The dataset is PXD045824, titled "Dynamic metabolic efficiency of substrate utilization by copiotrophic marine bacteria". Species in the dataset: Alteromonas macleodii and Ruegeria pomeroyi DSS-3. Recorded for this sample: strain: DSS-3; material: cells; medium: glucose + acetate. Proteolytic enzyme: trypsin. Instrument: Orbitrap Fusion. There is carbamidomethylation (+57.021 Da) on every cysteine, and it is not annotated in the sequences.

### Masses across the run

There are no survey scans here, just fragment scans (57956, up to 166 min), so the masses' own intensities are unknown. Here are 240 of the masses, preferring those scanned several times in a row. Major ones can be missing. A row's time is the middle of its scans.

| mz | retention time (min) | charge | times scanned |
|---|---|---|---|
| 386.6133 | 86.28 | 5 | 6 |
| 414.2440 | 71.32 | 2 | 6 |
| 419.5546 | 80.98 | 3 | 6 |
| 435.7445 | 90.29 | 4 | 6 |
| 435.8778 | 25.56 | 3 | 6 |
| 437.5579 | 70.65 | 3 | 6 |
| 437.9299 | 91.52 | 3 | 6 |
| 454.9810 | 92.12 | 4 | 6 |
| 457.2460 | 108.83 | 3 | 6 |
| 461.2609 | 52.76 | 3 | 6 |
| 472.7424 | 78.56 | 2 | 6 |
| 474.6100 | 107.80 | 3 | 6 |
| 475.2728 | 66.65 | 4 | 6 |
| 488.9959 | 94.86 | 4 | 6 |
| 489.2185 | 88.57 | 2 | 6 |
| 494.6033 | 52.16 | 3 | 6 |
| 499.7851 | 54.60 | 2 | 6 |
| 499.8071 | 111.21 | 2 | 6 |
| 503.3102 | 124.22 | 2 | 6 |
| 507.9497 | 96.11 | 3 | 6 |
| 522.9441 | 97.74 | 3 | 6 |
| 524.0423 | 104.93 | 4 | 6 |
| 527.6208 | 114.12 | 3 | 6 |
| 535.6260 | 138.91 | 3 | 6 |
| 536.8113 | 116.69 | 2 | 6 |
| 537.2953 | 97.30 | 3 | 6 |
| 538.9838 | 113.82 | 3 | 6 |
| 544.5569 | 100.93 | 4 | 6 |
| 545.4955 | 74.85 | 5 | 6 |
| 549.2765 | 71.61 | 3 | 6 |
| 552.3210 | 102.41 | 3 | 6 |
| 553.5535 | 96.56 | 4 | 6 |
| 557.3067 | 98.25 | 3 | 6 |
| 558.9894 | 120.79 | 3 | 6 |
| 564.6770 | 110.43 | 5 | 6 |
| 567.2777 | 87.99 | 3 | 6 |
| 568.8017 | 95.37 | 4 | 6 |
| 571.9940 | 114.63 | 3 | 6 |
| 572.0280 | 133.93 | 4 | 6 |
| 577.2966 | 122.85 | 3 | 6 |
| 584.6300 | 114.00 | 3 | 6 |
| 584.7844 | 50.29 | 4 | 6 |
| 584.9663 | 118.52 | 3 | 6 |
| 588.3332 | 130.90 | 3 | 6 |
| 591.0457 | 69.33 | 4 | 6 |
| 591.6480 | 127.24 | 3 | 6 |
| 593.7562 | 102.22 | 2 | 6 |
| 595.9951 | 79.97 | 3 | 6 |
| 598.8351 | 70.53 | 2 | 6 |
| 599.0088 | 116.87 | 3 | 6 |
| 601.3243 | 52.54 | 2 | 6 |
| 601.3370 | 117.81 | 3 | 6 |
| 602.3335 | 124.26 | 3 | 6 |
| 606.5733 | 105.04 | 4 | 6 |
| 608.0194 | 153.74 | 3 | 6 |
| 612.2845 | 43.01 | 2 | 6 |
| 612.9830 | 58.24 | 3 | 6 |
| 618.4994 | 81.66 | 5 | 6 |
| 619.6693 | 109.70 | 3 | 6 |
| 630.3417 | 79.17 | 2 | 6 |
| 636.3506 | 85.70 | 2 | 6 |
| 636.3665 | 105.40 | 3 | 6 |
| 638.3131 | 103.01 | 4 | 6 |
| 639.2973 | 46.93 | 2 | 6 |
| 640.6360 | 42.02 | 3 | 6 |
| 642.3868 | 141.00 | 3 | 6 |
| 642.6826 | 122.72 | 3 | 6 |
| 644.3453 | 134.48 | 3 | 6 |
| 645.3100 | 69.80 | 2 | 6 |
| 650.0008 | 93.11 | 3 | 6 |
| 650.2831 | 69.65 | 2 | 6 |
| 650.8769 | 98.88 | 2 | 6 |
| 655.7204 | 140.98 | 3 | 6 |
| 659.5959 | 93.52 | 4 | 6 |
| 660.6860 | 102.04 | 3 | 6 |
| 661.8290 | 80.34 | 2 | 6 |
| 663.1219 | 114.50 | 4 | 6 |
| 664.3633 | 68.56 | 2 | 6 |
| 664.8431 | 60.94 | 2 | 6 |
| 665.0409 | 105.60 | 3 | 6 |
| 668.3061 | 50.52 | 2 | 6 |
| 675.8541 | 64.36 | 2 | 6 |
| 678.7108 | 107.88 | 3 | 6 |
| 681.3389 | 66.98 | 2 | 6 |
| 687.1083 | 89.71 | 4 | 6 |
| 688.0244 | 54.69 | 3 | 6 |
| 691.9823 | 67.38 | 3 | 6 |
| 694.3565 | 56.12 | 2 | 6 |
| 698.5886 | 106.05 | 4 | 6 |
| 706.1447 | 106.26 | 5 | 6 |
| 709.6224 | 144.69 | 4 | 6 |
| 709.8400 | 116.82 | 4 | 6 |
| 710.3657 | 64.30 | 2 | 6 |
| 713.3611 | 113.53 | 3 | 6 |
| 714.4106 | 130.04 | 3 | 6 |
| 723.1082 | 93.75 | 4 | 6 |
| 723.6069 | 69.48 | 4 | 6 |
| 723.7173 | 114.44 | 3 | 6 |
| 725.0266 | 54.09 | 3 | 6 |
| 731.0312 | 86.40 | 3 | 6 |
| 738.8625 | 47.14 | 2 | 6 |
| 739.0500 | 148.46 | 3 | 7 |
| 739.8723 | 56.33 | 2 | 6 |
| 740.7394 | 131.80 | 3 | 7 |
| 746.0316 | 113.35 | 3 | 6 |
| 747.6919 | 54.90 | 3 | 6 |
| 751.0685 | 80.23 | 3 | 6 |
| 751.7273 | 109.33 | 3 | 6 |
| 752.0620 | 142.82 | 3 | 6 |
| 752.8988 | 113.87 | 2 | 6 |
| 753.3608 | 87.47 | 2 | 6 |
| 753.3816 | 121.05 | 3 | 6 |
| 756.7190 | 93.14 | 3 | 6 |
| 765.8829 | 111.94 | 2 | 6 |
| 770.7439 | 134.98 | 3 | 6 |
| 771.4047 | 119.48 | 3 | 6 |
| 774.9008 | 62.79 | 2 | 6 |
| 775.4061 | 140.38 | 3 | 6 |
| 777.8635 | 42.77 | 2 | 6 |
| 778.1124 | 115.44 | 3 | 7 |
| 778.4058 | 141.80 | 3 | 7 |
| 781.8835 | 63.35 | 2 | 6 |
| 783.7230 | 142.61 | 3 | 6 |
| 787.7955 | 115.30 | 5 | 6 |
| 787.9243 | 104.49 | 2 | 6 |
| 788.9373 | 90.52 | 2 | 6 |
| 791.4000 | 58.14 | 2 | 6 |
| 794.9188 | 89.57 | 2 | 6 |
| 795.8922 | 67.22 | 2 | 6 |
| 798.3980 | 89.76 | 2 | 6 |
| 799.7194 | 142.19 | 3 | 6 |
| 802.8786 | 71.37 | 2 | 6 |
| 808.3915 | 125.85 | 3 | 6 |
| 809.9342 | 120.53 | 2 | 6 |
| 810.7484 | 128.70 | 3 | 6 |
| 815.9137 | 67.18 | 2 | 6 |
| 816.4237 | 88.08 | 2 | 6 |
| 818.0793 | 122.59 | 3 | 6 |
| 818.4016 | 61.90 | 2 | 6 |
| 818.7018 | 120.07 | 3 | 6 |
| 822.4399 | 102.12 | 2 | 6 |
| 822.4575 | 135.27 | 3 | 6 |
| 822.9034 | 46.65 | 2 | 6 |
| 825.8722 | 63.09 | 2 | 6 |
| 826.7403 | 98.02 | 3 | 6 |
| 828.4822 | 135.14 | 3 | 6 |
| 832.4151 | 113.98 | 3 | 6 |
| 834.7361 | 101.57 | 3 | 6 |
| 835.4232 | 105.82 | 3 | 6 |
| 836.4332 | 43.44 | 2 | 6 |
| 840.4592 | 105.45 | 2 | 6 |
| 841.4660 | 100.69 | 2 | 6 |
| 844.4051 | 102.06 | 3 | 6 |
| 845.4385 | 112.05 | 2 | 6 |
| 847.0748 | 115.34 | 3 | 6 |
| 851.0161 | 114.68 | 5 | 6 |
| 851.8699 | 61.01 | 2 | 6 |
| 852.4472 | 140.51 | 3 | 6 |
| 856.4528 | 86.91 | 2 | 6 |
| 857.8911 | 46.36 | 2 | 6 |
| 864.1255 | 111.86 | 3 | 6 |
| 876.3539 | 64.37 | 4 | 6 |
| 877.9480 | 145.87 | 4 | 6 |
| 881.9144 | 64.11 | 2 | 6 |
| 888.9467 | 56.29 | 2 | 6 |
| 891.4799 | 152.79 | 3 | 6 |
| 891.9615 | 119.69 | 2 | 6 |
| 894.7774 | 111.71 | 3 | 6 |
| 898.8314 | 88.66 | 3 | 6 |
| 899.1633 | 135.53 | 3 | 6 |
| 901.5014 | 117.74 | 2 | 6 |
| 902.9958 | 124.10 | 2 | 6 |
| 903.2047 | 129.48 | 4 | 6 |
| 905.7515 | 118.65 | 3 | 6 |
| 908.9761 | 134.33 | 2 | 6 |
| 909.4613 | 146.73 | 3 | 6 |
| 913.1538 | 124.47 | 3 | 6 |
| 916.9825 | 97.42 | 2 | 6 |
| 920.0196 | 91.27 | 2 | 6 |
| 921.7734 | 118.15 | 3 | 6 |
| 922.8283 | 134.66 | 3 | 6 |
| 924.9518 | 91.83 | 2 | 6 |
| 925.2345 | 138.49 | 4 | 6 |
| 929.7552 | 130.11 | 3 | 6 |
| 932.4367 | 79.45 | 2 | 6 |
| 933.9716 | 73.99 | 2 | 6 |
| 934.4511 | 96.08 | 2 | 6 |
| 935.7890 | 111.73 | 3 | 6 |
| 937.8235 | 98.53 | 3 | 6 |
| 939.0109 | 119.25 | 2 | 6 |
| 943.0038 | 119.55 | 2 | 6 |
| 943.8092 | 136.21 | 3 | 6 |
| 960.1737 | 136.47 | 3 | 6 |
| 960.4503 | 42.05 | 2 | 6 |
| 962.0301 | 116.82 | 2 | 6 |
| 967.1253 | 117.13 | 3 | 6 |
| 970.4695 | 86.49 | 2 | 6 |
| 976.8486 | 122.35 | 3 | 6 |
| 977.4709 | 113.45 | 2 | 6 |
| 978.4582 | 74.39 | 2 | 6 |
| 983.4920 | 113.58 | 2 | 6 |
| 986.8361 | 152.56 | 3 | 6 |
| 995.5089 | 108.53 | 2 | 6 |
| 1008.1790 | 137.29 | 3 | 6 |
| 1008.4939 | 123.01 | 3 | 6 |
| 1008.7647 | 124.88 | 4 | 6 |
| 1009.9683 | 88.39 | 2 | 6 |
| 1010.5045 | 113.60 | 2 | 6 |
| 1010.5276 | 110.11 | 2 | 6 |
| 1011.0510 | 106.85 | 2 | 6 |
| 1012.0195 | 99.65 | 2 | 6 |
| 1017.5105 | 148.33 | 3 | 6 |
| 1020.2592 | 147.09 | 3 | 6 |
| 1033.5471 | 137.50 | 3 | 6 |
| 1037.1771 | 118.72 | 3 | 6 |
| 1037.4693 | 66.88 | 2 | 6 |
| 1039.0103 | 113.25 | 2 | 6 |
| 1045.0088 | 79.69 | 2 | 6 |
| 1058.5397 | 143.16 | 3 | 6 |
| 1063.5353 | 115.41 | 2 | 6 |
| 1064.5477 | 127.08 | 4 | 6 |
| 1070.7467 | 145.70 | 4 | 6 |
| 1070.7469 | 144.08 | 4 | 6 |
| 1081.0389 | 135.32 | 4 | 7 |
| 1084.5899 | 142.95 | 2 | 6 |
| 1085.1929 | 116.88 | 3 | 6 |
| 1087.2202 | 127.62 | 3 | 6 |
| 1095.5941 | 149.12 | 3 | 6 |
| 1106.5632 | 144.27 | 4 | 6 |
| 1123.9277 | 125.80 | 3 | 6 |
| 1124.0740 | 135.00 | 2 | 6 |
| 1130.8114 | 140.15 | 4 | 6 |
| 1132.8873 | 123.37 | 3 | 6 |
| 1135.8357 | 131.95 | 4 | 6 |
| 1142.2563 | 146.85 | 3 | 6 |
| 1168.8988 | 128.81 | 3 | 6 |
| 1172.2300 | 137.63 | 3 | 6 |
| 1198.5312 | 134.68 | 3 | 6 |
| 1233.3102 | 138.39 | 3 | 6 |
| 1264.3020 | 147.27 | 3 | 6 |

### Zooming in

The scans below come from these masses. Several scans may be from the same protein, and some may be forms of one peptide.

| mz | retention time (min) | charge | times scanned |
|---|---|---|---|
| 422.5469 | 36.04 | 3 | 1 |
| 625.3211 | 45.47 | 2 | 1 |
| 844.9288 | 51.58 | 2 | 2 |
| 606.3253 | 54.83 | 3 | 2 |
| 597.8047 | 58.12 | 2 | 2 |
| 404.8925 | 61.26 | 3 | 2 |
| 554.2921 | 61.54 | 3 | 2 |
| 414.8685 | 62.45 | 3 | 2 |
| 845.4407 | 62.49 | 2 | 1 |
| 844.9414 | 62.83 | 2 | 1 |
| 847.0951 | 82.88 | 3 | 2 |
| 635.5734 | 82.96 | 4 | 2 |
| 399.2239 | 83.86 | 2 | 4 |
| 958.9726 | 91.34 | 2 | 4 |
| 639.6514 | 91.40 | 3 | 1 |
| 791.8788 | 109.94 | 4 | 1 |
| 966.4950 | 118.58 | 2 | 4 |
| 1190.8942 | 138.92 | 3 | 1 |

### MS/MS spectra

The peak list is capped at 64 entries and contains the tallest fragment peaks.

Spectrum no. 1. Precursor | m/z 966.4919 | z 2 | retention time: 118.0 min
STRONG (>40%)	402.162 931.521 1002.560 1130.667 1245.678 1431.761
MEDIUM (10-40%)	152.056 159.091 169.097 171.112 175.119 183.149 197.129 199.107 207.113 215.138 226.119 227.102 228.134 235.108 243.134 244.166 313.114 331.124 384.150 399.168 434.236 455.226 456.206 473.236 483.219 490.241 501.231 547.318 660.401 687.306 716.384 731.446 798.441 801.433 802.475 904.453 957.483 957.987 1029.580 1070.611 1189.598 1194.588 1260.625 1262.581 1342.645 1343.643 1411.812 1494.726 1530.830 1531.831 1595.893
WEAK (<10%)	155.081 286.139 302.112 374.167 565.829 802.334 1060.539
Peak annotations:
175.12 y1 +R
434.24 y4 +SAT
547.32 y5 +L
660.40 y6 +L
731.45 y7 +A
802.48 y8 +A
931.52 y9 +E
1002.56 y10 +A
1130.67 y11 +K
565.83 y11²⁺
1245.68 y12 +D
1431.76 y13 +W
716.38 y13²⁺
1530.83 y14 +V
801.43 y15²⁺ +A
331.12 b4
402.16 b5 +A
501.23 b6 +V
687.31 b7 +W
802.33 b8 +D
313.11 b4-H2O
384.15 b5-H2O
483.22 b6-H2O
374.17 a5
473.24 a6
957.48 precursor-H2O²⁺
957.99 precursor-NH3²⁺
171.11 AV internal
286.14 DAV internal
302.11 WD internal
159.09 immonium W
1531.83 y14+i
Peptide call: AGSDAVWDKAEAALLSATR
Assignment confidence: very high
From: Threonine--tRNA ligase (thrS, Q5LTX8)

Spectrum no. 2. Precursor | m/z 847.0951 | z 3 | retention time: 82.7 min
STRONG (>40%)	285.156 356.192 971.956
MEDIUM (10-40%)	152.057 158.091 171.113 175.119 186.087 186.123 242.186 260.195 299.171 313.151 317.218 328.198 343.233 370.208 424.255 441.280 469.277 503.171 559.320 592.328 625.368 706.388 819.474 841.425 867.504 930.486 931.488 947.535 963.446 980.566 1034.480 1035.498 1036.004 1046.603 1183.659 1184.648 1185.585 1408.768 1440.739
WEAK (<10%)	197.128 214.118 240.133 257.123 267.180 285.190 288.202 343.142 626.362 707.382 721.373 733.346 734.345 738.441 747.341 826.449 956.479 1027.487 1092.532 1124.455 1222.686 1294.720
Peak annotations:
260.20 y2 +LK
317.22 y3 +G
559.32 y5 +NQ
706.39 y6 +F
819.47 y7 +I
947.54 y8 +Q
1046.60 y9 +V
1183.66 y10 +H
592.33 y10²⁺
1440.74 y12 +PC
971.96 y16²⁺
1036.00 y17²⁺ +K
171.11 b2 +AV
285.16 b3 +N
356.19 b4 +A
469.28 b5 +L
747.34 b13²⁺
242.19 y2-H2O
963.45 y16-NH3²⁺
1027.49 y17-NH3²⁺
328.20 a4
441.28 a5
841.43 precursor-NH3³⁺
158.09 NA-CO internal
186.09 NA internal
186.12 VN-CO internal
214.12 VN internal
299.17 NAL internal
343.14 PMN internal
503.17 PMNC internal
Peptide call: AVNALKPMNCPCHVQIFNQGLK
Assignment confidence: very high
From: Threonine--tRNA ligase (thrS, Q5LTX8)

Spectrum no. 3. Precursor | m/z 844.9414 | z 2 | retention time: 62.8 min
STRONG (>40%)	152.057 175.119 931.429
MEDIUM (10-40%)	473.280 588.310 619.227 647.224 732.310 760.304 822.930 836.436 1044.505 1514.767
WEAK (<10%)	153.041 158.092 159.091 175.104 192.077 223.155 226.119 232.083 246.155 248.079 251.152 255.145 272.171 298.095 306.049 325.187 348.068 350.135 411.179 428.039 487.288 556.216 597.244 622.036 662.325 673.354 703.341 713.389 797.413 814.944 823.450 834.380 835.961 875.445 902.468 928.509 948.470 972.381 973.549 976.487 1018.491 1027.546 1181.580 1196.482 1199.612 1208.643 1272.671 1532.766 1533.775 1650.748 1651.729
Peak annotations:
175.12 y1 +R
713.39 y6
1027.55 y9 +VNT
1532.77 y14
662.33 b6
875.45 b8 +VN
976.49 b9 +T
1514.77 b14
158.09 y1-NH3
797.41 y7-NH3
836.44 precursor-NH3²⁺
325.19 PQV internal
1533.78 y14+i
Peptide call: RGGYVEVNTPQVVDR
Assignment confidence: high
From: Threonine--tRNA ligase (thrS, Q5LTX8)
Likely interfering peptide: YGECHLPMDDAQVR/2 at m/z 845.87, with b3 350.14, y4 473.28, y5 588.31, b5 647.22, y6 703.34, b6 760.30, y7 834.38, y8 931.43, y10 1181.58

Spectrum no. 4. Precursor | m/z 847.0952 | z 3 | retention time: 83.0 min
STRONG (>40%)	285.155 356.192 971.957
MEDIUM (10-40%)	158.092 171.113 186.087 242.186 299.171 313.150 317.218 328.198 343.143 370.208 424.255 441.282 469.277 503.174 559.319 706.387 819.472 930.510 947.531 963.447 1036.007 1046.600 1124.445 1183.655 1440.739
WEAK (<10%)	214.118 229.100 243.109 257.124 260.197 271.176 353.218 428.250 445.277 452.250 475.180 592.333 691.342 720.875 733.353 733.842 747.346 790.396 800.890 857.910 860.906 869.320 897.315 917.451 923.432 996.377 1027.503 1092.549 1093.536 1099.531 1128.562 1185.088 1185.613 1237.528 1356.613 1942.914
Same precursor as scan 2 and at about the same time. Shared peaks include scan 2's y7, y8, y9, y10, y10²⁺, y12, y16²⁺ and y17²⁺.
Peak annotations:
260.20 y2 +LK
317.22 y3 +G
445.28 y4 +Q
559.32 y5 +N
706.39 y6 +F
819.47 y7 +I
947.53 y8 +Q
1046.60 y9 +V
1183.66 y10 +H
592.33 y10²⁺
1440.74 y12 +PC
720.88 y12²⁺
800.89 y13²⁺ +C
857.91 y14²⁺ +N
923.43 y15²⁺ +M
1942.91 y16 +P
971.96 y16²⁺
1036.01 y17²⁺ +K
1092.55 y18²⁺ +L
1185.09 y20²⁺ +NA
790.40 y20³⁺
171.11 b2 +AV
285.16 b3 +N
356.19 b4 +A
469.28 b5 +L
1099.53 b10
1356.61 b12 +PC
747.35 b13²⁺ +H
860.91 b15²⁺ +VQ
917.45 b16²⁺ +I
242.19 y2-H2O
428.25 y4-NH3
930.51 y8-NH3
963.45 y16-NH3²⁺
452.25 b5-NH3
328.20 a4
441.28 a5
158.09 NA-CO internal
186.09 NA internal
214.12 VN internal
229.10 PM internal
243.11 NQ internal
299.17 NAL internal
343.14 PMN internal
503.17 PMNC internal
Peptide call: AVNALKPMNCPCHVQIFNQGLK
Assignment confidence: very high
From: Threonine--tRNA ligase (thrS, Q5LTX8)

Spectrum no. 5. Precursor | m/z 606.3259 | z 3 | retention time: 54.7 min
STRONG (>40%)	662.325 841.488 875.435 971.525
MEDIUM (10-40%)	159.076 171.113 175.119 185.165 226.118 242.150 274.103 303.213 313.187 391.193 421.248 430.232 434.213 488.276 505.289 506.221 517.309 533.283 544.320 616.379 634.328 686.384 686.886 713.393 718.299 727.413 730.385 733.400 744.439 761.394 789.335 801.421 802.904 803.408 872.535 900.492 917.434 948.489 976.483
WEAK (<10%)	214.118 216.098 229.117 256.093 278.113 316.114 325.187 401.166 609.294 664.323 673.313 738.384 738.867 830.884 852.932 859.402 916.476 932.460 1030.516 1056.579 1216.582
Compared with scan 3, this peptide measures about 128.09 Da heavier. The peaks in common include scan 3's b6, b8 and b9. Shifted by that mass: that scan's y1 to 303.21 (y2 here), y6 to 841.49 (y7 here).
Peak annotations:
303.21 y2 +RK
517.31 y4 +VD
616.38 y5 +V
744.44 y6 +Q
841.49 y7 +P
421.25 y7²⁺
1056.58 y9 +NT
434.21 b4
533.28 b5 +V
662.33 b6 +E
761.39 b7 +V
875.44 b8 +N
976.48 b9 +T
727.41 y6-NH3
505.29 a5
634.33 a6
733.40 a7
948.49 a9
278.11 GGY internal
325.19 PQV internal
Peptide call: RGGYVEVNTPQVVDRK
Assignment confidence: very high
From: Threonine--tRNA ligase (thrS, Q5LTX8)
Likely interfering peptide: TGDTVEGEIKAPDDSER/3 at m/z 606.95, with b2 159.08, y1 175.12, b3 274.10, y3 391.19, y4 506.22, y6 718.30, y7 789.34, y8 917.43, y9 1030.52, y11 1216.58

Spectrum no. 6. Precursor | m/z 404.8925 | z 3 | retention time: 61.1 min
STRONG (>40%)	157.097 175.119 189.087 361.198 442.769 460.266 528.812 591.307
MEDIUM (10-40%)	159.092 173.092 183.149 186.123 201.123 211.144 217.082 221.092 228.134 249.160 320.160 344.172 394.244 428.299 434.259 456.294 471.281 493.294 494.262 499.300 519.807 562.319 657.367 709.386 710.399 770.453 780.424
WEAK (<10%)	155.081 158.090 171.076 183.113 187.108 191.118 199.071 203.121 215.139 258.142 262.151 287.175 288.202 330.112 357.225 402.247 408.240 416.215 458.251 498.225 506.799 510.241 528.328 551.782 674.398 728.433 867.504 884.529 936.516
Peak annotations:
562.32 y5
709.39 y6 +F
780.42 y7 +A
936.52 y9 +GV
258.14 y2-H2O
249.16 a2
Peptide call: IYGVAFTGKEK
Assignment confidence: high
From: Threonine--tRNA ligase (thrS, Q5LTX8)

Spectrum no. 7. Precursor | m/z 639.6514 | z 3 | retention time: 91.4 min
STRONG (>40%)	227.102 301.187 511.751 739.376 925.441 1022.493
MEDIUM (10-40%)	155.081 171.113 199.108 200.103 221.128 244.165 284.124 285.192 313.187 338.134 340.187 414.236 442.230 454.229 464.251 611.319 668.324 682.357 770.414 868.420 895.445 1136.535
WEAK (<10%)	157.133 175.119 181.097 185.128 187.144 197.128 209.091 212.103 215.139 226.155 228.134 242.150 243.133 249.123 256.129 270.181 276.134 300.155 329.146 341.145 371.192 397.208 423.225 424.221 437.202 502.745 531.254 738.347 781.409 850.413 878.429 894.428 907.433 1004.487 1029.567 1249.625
Peak annotations:
244.17 y2 +PK
301.19 y3 +G
464.25 y4 +Y
611.32 y5 +F
682.36 y6 +A
739.38 y7 +G
868.42 y8 +E
925.44 y9 +G
1022.49 y10 +P
511.75 y10²⁺
1136.54 y11 +N
1249.63 y12 +L
200.10 b3 +AAG
313.19 b4 +I
442.23 b5 +E
668.32 b7 +PE
781.41 b8 +L
895.45 b9 +N
226.16 y2-H2O
850.41 y8-H2O
907.43 y9-H2O
1004.49 y10-H2O
502.75 y10-H2O²⁺
424.22 b5-H2O
878.43 b9-NH3
285.19 a4
414.24 a5
155.08 PG internal
171.11 GI internal
199.11 EP-CO internal
209.09 EP-H2O internal
212.10 NP internal
215.14 IE-CO internal
227.10 EP internal
228.13 LN internal
242.15 AGI internal
243.13 IE internal
276.13 GAF internal
284.12 PGE internal
300.16 GIE internal
340.19 IEP internal
341.15 PGEG internal
371.19 AGIE internal
397.21 GIEP internal
454.23 PELN internal
Peptide call: AAGIEPELNPGEGAFYGPK
Assignment confidence: very high
From: Threonine--tRNA ligase (thrS, Q5LTX8)

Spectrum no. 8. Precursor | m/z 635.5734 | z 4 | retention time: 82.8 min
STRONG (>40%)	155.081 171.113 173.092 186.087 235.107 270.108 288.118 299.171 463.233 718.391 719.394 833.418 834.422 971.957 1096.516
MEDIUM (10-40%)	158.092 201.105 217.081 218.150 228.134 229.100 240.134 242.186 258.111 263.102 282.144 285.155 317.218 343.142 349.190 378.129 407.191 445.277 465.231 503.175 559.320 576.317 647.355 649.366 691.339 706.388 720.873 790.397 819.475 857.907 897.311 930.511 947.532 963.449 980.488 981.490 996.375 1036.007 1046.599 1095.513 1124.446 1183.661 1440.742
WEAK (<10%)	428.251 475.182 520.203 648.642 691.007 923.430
Same neutral mass as scan 4, in a different charge state and at about the same time. Shared peaks include that scan's y10, y12, y12²⁺, y14²⁺, y15²⁺, y16²⁺, y17²⁺ and y20³⁺.
Peak annotations:
317.22 y3 +GLK
445.28 y4 +Q
559.32 y5 +N
706.39 y6 +F
819.48 y7 +I
947.53 y8 +Q
1046.60 y9 +V
1183.66 y10 +H
1440.74 y12 +PC
720.87 y12²⁺
857.91 y14²⁺ +NC
923.43 y15²⁺ +M
971.96 y16²⁺ +P
1036.01 y17²⁺ +K
691.01 y17³⁺
790.40 y20³⁺ +NAL
171.11 b2 +AV
285.16 b3 +N
242.19 y2-H2O
428.25 y4-NH3
930.51 y8-NH3
963.45 y16-NH3²⁺
299.17 NAL internal
343.14 PMN internal
503.18 PMNC internal
691.34 y17³⁺+i
Peptide call: AVNALKPMNCPCHVQIFNQGLK
Assignment confidence: very high
From: Threonine--tRNA ligase (thrS, Q5LTX8)
Likely interfering peptide: ATDFDAAINMAK/2 at m/z 634.30, with b2 173.09, y2 218.15, b3 288.12, y3 349.19, y4 463.23, y5 576.32, y6 647.36, y7 718.39, y8 833.42, y9 980.49, y10 1095.51

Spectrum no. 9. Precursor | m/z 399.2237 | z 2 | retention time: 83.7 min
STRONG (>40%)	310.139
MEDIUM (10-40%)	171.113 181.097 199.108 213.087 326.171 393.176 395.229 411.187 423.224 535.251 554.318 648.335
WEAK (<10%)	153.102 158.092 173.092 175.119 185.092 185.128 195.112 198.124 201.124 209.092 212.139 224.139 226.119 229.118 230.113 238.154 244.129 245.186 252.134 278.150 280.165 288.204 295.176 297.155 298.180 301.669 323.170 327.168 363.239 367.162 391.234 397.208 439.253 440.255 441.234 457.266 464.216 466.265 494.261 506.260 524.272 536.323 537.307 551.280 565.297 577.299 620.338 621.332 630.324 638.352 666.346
Peak annotations:
245.19 y2 +LL
457.27 y4 +PD
554.32 y5 +P
244.13 b3 +AAT
666.35 b7
439.25 y4-H2O
226.12 b3-H2O
323.17 b4-H2O
535.25 b6-H2O
648.34 b7-H2O
638.35 a7
Peptide call: AATPPDLL
Assignment confidence: very high
From: Threonine--tRNA ligase (thrS, Q5LTX8)

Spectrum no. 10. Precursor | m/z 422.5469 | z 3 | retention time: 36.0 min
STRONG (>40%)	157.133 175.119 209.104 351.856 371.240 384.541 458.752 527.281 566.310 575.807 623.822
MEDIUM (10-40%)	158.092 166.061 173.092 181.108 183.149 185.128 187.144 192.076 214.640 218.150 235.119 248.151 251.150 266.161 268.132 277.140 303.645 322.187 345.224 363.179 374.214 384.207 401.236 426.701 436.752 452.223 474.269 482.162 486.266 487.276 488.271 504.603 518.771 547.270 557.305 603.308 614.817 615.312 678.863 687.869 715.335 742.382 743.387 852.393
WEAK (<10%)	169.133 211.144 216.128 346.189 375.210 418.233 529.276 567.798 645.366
Peak annotations:
175.12 y1 +R
371.24 y3 +PV
486.27 y4 +D
715.34 y7 +GGD
852.39 y8 +H
426.70 y8²⁺
185.13 b2 +AL
158.09 y1-NH3
157.13 a2
Peptide call: ALTQHGGDDPVR
Assignment confidence: high
From: Phosphate regulon transcriptional regulatory protein PhoB (phoB, Q5LS17)

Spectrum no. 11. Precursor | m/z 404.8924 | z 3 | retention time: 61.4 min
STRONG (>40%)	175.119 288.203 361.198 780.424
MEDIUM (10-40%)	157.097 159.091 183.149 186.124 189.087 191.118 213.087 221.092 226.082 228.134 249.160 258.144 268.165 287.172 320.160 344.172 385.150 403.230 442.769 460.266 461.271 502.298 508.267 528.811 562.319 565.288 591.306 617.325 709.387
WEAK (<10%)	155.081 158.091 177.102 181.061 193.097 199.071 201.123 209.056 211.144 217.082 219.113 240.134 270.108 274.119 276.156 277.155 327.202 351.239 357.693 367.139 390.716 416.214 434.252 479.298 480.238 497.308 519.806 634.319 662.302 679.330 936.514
The same precursor as scan 6 and at about the same time. The peaks in common include that scan's y5, y6, y7 and y9.
Peak annotations:
276.16 y2 +EK
461.27 y4 +GK
562.32 y5 +T
709.39 y6 +F
780.42 y7 +A
390.72 y7²⁺
936.51 y9 +GV
277.16 b2 +IY
258.14 y2-H2O
249.16 a2
Peptide call: IYGVAFTGKEK
Assignment confidence: very high
From: Threonine--tRNA ligase (thrS, Q5LTX8)
Likely interfering peptide: KTPLGPDVDLR/3 at m/z 404.23, with y1 175.12, y2 288.20, b3 327.20, y3 403.23, b5 497.31, y4 502.30, y5 617.33

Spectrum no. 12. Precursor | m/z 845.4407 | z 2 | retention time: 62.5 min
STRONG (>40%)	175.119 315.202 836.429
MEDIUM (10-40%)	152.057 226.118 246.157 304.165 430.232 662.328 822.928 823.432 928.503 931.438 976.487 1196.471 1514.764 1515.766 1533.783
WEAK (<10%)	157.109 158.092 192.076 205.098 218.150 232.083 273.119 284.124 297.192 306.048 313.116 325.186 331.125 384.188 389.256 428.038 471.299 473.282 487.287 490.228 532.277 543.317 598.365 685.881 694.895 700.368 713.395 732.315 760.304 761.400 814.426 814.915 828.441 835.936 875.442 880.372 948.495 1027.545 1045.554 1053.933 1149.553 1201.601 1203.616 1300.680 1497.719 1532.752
Peak annotations:
175.12 y1 +R
713.40 y6
814.43 y7 +T
1027.55 y9 +VN
1532.75 y14
662.33 b6
761.40 b7 +V
875.44 b8 +N
976.49 b9 +T
1201.60 b11 +PQ
1300.68 b12 +V
700.37 b13²⁺ +V
1514.76 b14 +D
157.11 y1-H2O
158.09 y1-NH3
273.12 y2-NH3
1515.77 y14-NH3
1497.72 b14-NH3
948.50 a9
835.94 precursor-H2O²⁺
836.43 precursor-NH3²⁺
325.19 PQV internal
Peptide call: RGGYVEVNTPQVVDR isolated at M+1
Assignment confidence: very high
From: Threonine--tRNA ligase (thrS, Q5LTX8)

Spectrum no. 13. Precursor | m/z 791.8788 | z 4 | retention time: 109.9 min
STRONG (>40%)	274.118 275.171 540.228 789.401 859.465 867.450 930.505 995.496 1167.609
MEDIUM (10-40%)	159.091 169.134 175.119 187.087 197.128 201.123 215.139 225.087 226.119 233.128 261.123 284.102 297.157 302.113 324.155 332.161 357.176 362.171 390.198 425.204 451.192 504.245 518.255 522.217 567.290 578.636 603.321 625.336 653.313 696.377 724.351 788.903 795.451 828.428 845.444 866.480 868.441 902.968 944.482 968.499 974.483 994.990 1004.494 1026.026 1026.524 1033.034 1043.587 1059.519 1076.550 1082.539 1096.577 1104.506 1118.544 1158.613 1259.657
Peak annotations:
275.17 y3 +GAK
390.20 y4 +D
518.26 y6 +GA
788.90 y15²⁺
845.44 y16²⁺ +L
1026.03 y19²⁺ +DFV
302.11 b2 +DW
201.12 y2-NH3
187.09 y4-NH3²⁺
284.10 b2-H2O
274.12 a2
357.18 IGAD internal
362.17 VDF internal
159.09 immonium W
789.40 y15²⁺+i
1026.52 y19²⁺+i
Peptide call: DWQCGTHQVDFVLPERLDATYIGADGAK isolated at M+2
Assignment confidence: high
From: Threonine--tRNA ligase (thrS, Q5LTX8)

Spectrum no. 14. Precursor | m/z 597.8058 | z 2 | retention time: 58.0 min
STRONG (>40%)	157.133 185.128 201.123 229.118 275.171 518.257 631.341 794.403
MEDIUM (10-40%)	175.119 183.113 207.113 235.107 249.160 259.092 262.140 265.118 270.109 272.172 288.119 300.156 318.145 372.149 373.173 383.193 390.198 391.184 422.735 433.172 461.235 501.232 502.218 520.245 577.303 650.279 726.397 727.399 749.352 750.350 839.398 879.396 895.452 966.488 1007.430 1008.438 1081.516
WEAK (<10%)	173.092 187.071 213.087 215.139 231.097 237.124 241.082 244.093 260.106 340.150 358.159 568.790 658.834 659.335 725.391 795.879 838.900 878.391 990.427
Peak annotations:
275.17 y3 +GAK
390.20 y4 +D
461.24 y5 +A
518.26 y6 +G
631.34 y7 +I
794.40 y8 +Y
895.45 y9 +T
966.49 y10 +A
1081.52 y11 +D
229.12 b2 +LD
300.16 b3 +A
373.17 y4-NH3
501.23 y6-NH3
383.19 b4-H2O
659.34 b6-H2O
201.12 a2
173.09 AT internal
187.07 DA internal
237.12 TY-CO internal
244.09 GAD internal
265.12 TY internal
270.11 DAT-H2O internal
288.12 DAT internal
Peptide call: LDATYIGADGAK
Assignment confidence: very high
From: Threonine--tRNA ligase (thrS, Q5LTX8)
Likely interfering peptide: ALEEVMQEDK/2 at m/z 596.28, with b2 185.13, y2 262.14, y3 391.18, y5 650.28, y6 749.35, y7 878.39, y8 1007.43

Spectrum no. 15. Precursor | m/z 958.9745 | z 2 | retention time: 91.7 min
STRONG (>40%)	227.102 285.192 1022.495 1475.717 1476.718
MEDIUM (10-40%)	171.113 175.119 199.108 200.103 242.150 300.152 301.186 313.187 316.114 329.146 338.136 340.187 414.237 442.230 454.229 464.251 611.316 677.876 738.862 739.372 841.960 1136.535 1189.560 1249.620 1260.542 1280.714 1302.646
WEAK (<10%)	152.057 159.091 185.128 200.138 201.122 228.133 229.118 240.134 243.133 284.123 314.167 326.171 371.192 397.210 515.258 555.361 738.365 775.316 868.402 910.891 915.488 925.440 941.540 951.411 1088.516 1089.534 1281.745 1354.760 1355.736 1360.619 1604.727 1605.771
Same neutral mass as scan 7, at another charge and at about the same time. Shared peaks include that scan's y3, y4, y5, y7, y9, y10, y11 and y12.
Peak annotations:
301.19 y3 +GPK
464.25 y4 +Y
611.32 y5 +F
739.37 y7 +GA
925.44 y9 +GE
1022.50 y10 +P
1136.54 y11 +N
1249.62 y12 +L
1475.72 y14 +PE
738.37 y14²⁺
200.10 b3 +AAG
313.19 b4 +I
442.23 b5 +E
285.19 a4
414.24 a5
242.15 AGI internal
284.12 PGE internal
340.19 IEP internal
371.19 AGIE internal
397.21 GIEP internal
454.23 PELN internal
738.86 y14²⁺+i
1476.72 y14+i
Peptide call: AAGIEPELNPGEGAFYGPK
Assignment confidence: very high
From: Threonine--tRNA ligase (thrS, Q5LTX8)

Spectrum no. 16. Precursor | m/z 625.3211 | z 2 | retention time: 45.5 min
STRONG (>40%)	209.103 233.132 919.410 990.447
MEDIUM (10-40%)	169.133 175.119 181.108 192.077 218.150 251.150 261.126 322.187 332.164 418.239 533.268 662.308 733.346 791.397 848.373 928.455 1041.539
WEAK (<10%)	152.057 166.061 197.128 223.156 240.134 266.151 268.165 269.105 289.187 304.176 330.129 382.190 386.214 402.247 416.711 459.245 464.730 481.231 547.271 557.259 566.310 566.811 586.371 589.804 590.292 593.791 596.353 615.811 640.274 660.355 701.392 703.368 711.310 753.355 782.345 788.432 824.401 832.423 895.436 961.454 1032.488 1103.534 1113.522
Peak annotations:
218.15 y2 +AK
289.19 y3 +A
547.27 y5 +EE
660.36 y6 +L
791.40 y7 +M
928.46 y8 +H
464.73 y8²⁺
1041.54 y9 +L
589.80 y10²⁺ +H
209.10 b2 +AH
322.19 b3 +L
459.25 b4 +H
590.29 b5 +M
703.37 b6 +L
416.71 b7²⁺ +E
961.45 b8 +E
481.23 b8²⁺
1032.49 b9 +A
1103.53 b10 +A
304.18 b3-H2O
181.11 a2
330.13 EEA internal
382.19 LHM internal
Peptide call: AHLHMLEEAAK
Assignment confidence: very high
From: Threonine--tRNA ligase (thrS, Q5LTX8)
Likely interfering peptide: M[+15.9949]IAADAEDAATR/2 at m/z 625.79, with y1 175.12, b2 261.13, b3 332.16, y4 418.24, y5 533.27, y6 662.31, y7 733.35, y8 848.37, y9 919.41, y10 990.45

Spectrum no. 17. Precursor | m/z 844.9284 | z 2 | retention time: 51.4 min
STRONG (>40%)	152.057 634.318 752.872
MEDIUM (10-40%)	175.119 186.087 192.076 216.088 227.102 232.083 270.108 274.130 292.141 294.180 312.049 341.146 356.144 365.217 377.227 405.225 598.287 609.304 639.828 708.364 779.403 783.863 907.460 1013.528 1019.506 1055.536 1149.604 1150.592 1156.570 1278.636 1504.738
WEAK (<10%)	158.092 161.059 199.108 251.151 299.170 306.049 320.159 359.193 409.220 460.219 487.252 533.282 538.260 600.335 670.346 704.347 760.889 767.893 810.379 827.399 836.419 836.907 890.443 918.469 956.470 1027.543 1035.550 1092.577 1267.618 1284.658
Peak annotations:
294.18 y2 +FK
365.22 y3 +A
634.32 y6 +PGD
918.47 y9 +GQV
1019.51 y10 +T
1156.57 y11 +H
767.89 y14²⁺ +HLQ
292.14 b3 +GPH
405.23 b4 +L
533.28 b5 +Q
670.35 b6 +H
956.47 b9 +TGQ
1055.54 b10 +V
1267.62 y12-NH3
274.13 b3-H2O
377.23 a4
1027.54 a10
836.42 precursor-NH3²⁺
270.11 PGD internal
341.15 PGDA internal
Peptide call: GPHLQHTGQVPGDAFK
Assignment confidence: very high
From: Threonine--tRNA ligase (thrS, Q5LTX8)

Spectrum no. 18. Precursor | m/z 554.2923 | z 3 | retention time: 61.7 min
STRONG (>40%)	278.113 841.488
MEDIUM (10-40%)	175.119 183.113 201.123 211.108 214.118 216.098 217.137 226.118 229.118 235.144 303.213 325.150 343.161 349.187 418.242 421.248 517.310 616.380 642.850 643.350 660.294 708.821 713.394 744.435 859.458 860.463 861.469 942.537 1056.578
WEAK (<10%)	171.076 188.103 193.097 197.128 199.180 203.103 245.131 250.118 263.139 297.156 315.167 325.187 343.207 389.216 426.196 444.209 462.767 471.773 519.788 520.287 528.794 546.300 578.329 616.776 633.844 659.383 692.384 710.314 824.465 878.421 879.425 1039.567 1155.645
Relative to scan 5, the neutral mass is about 156.10 Da lighter. Recurring here: that scan's y2, y4, y5, y6, y7, y7²⁺ and y9. Shifted by that mass: that scan's b4 to 278.11 (b3 here).
Peak annotations:
303.21 y2 +RK
418.24 y3 +D
517.31 y4 +V
616.38 y5 +V
744.44 y6 +Q
841.49 y7 +P
421.25 y7²⁺
942.54 y8 +T
471.77 y8²⁺
1056.58 y9 +N
528.79 y9²⁺
1155.65 y10 +V
578.33 y10²⁺
642.85 y11²⁺ +E
692.38 y12²⁺ +V
278.11 b3 +GGY
824.47 y7-NH3
462.77 y8-H2O²⁺
519.79 y9-H2O²⁺
633.84 y11-H2O²⁺
250.12 a3
188.10 NT-CO internal
201.12 VE-CO internal
211.11 VE-H2O internal
214.12 VN internal
216.10 NT internal
226.12 PQ internal
229.12 VE internal
235.14 YV-CO internal
263.14 YV internal
297.16 VNT-H2O internal
315.17 VNT internal
325.15 EVN-H2O internal
325.19 PQV internal
343.16 EVN internal
444.21 EVNT internal
520.29 y9-H2O²⁺+i
643.35 y11²⁺+i
Peptide call: GGYVEVNTPQVVDRK
Assignment confidence: very high
From: Threonine--tRNA ligase (thrS, Q5LTX8)

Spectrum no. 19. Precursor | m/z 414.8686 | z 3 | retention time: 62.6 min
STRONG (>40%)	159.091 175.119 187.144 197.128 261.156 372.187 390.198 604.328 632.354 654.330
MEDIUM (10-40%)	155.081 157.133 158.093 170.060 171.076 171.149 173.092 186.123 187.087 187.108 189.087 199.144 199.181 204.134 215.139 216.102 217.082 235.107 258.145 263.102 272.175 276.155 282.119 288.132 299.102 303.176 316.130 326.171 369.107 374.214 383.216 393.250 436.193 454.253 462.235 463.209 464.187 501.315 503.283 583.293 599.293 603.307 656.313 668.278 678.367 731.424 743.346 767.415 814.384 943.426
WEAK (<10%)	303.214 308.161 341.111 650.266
Peak annotations:
276.16 y2 +EK
462.24 y3 +W
599.29 y4 +H
656.31 y5 +G
743.35 y6 +S
814.38 y7 +A
943.43 y8 +E
258.15 y2-H2O
463.21 y8-H2O²⁺
272.18 a2
159.09 immonium W
Peptide call: LWEASGHWEK
Assignment confidence: very high
From: Threonine--tRNA ligase (thrS, Q5LTX8)

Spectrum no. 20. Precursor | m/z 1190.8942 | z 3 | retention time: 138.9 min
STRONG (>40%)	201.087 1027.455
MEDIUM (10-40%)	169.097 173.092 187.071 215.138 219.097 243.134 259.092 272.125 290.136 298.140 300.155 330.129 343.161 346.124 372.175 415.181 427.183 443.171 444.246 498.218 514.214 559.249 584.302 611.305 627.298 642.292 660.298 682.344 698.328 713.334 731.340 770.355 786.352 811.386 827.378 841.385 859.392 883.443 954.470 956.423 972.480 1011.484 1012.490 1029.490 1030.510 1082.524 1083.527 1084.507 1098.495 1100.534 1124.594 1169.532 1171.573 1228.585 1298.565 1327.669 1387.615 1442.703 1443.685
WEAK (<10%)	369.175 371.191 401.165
Peak annotations: none made
Peptide call: unidentified

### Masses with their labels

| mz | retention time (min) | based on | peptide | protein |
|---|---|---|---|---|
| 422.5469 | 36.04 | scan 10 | ALTQHGGDDPVR | phoB |
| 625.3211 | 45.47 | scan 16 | AHLHMLEEAAK | thrS |
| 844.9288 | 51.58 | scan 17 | GPHLQHTGQVPGDAFK | thrS |
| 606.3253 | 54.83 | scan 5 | RGGYVEVNTPQVVDRK | thrS |
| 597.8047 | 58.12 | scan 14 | LDATYIGADGAK | thrS |
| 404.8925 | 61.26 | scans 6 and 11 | IYGVAFTGKEK | thrS |
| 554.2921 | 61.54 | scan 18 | GGYVEVNTPQVVDRK | thrS |
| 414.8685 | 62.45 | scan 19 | LWEASGHWEK | thrS |
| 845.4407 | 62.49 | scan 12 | RGGYVEVNTPQVVDR isolated at M+1 | thrS |
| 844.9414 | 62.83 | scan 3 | RGGYVEVNTPQVVDR | thrS |
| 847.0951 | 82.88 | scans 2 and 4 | AVNALKPMNCPCHVQIFNQGLK | thrS |
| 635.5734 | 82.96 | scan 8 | AVNALKPMNCPCHVQIFNQGLK | thrS |
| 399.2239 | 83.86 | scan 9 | AATPPDLL | thrS |
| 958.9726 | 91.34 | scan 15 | AAGIEPELNPGEGAFYGPK | thrS |
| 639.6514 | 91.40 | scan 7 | AAGIEPELNPGEGAFYGPK | thrS |
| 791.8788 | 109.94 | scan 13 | DWQCGTHQVDFVLPERLDATYIGADGAK isolated at M+2 | thrS |
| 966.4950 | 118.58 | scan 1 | AGSDAVWDKAEAALLSATR | thrS |
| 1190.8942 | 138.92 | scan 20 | no label | - |

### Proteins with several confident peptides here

- Scans 1, 2, 3, 4, 5, 6, 7, 8, 9, 11, 12, 13, 14, 15, 16, 17, 18 and 19: 13 peptides of Threonine--tRNA ligase (thrS, Q5LTX8). These scans cover residues 186-201, 222-232, 235-245, 291-316, 335-356, 438-475, 487-514 and 641-648 of its 648 residues.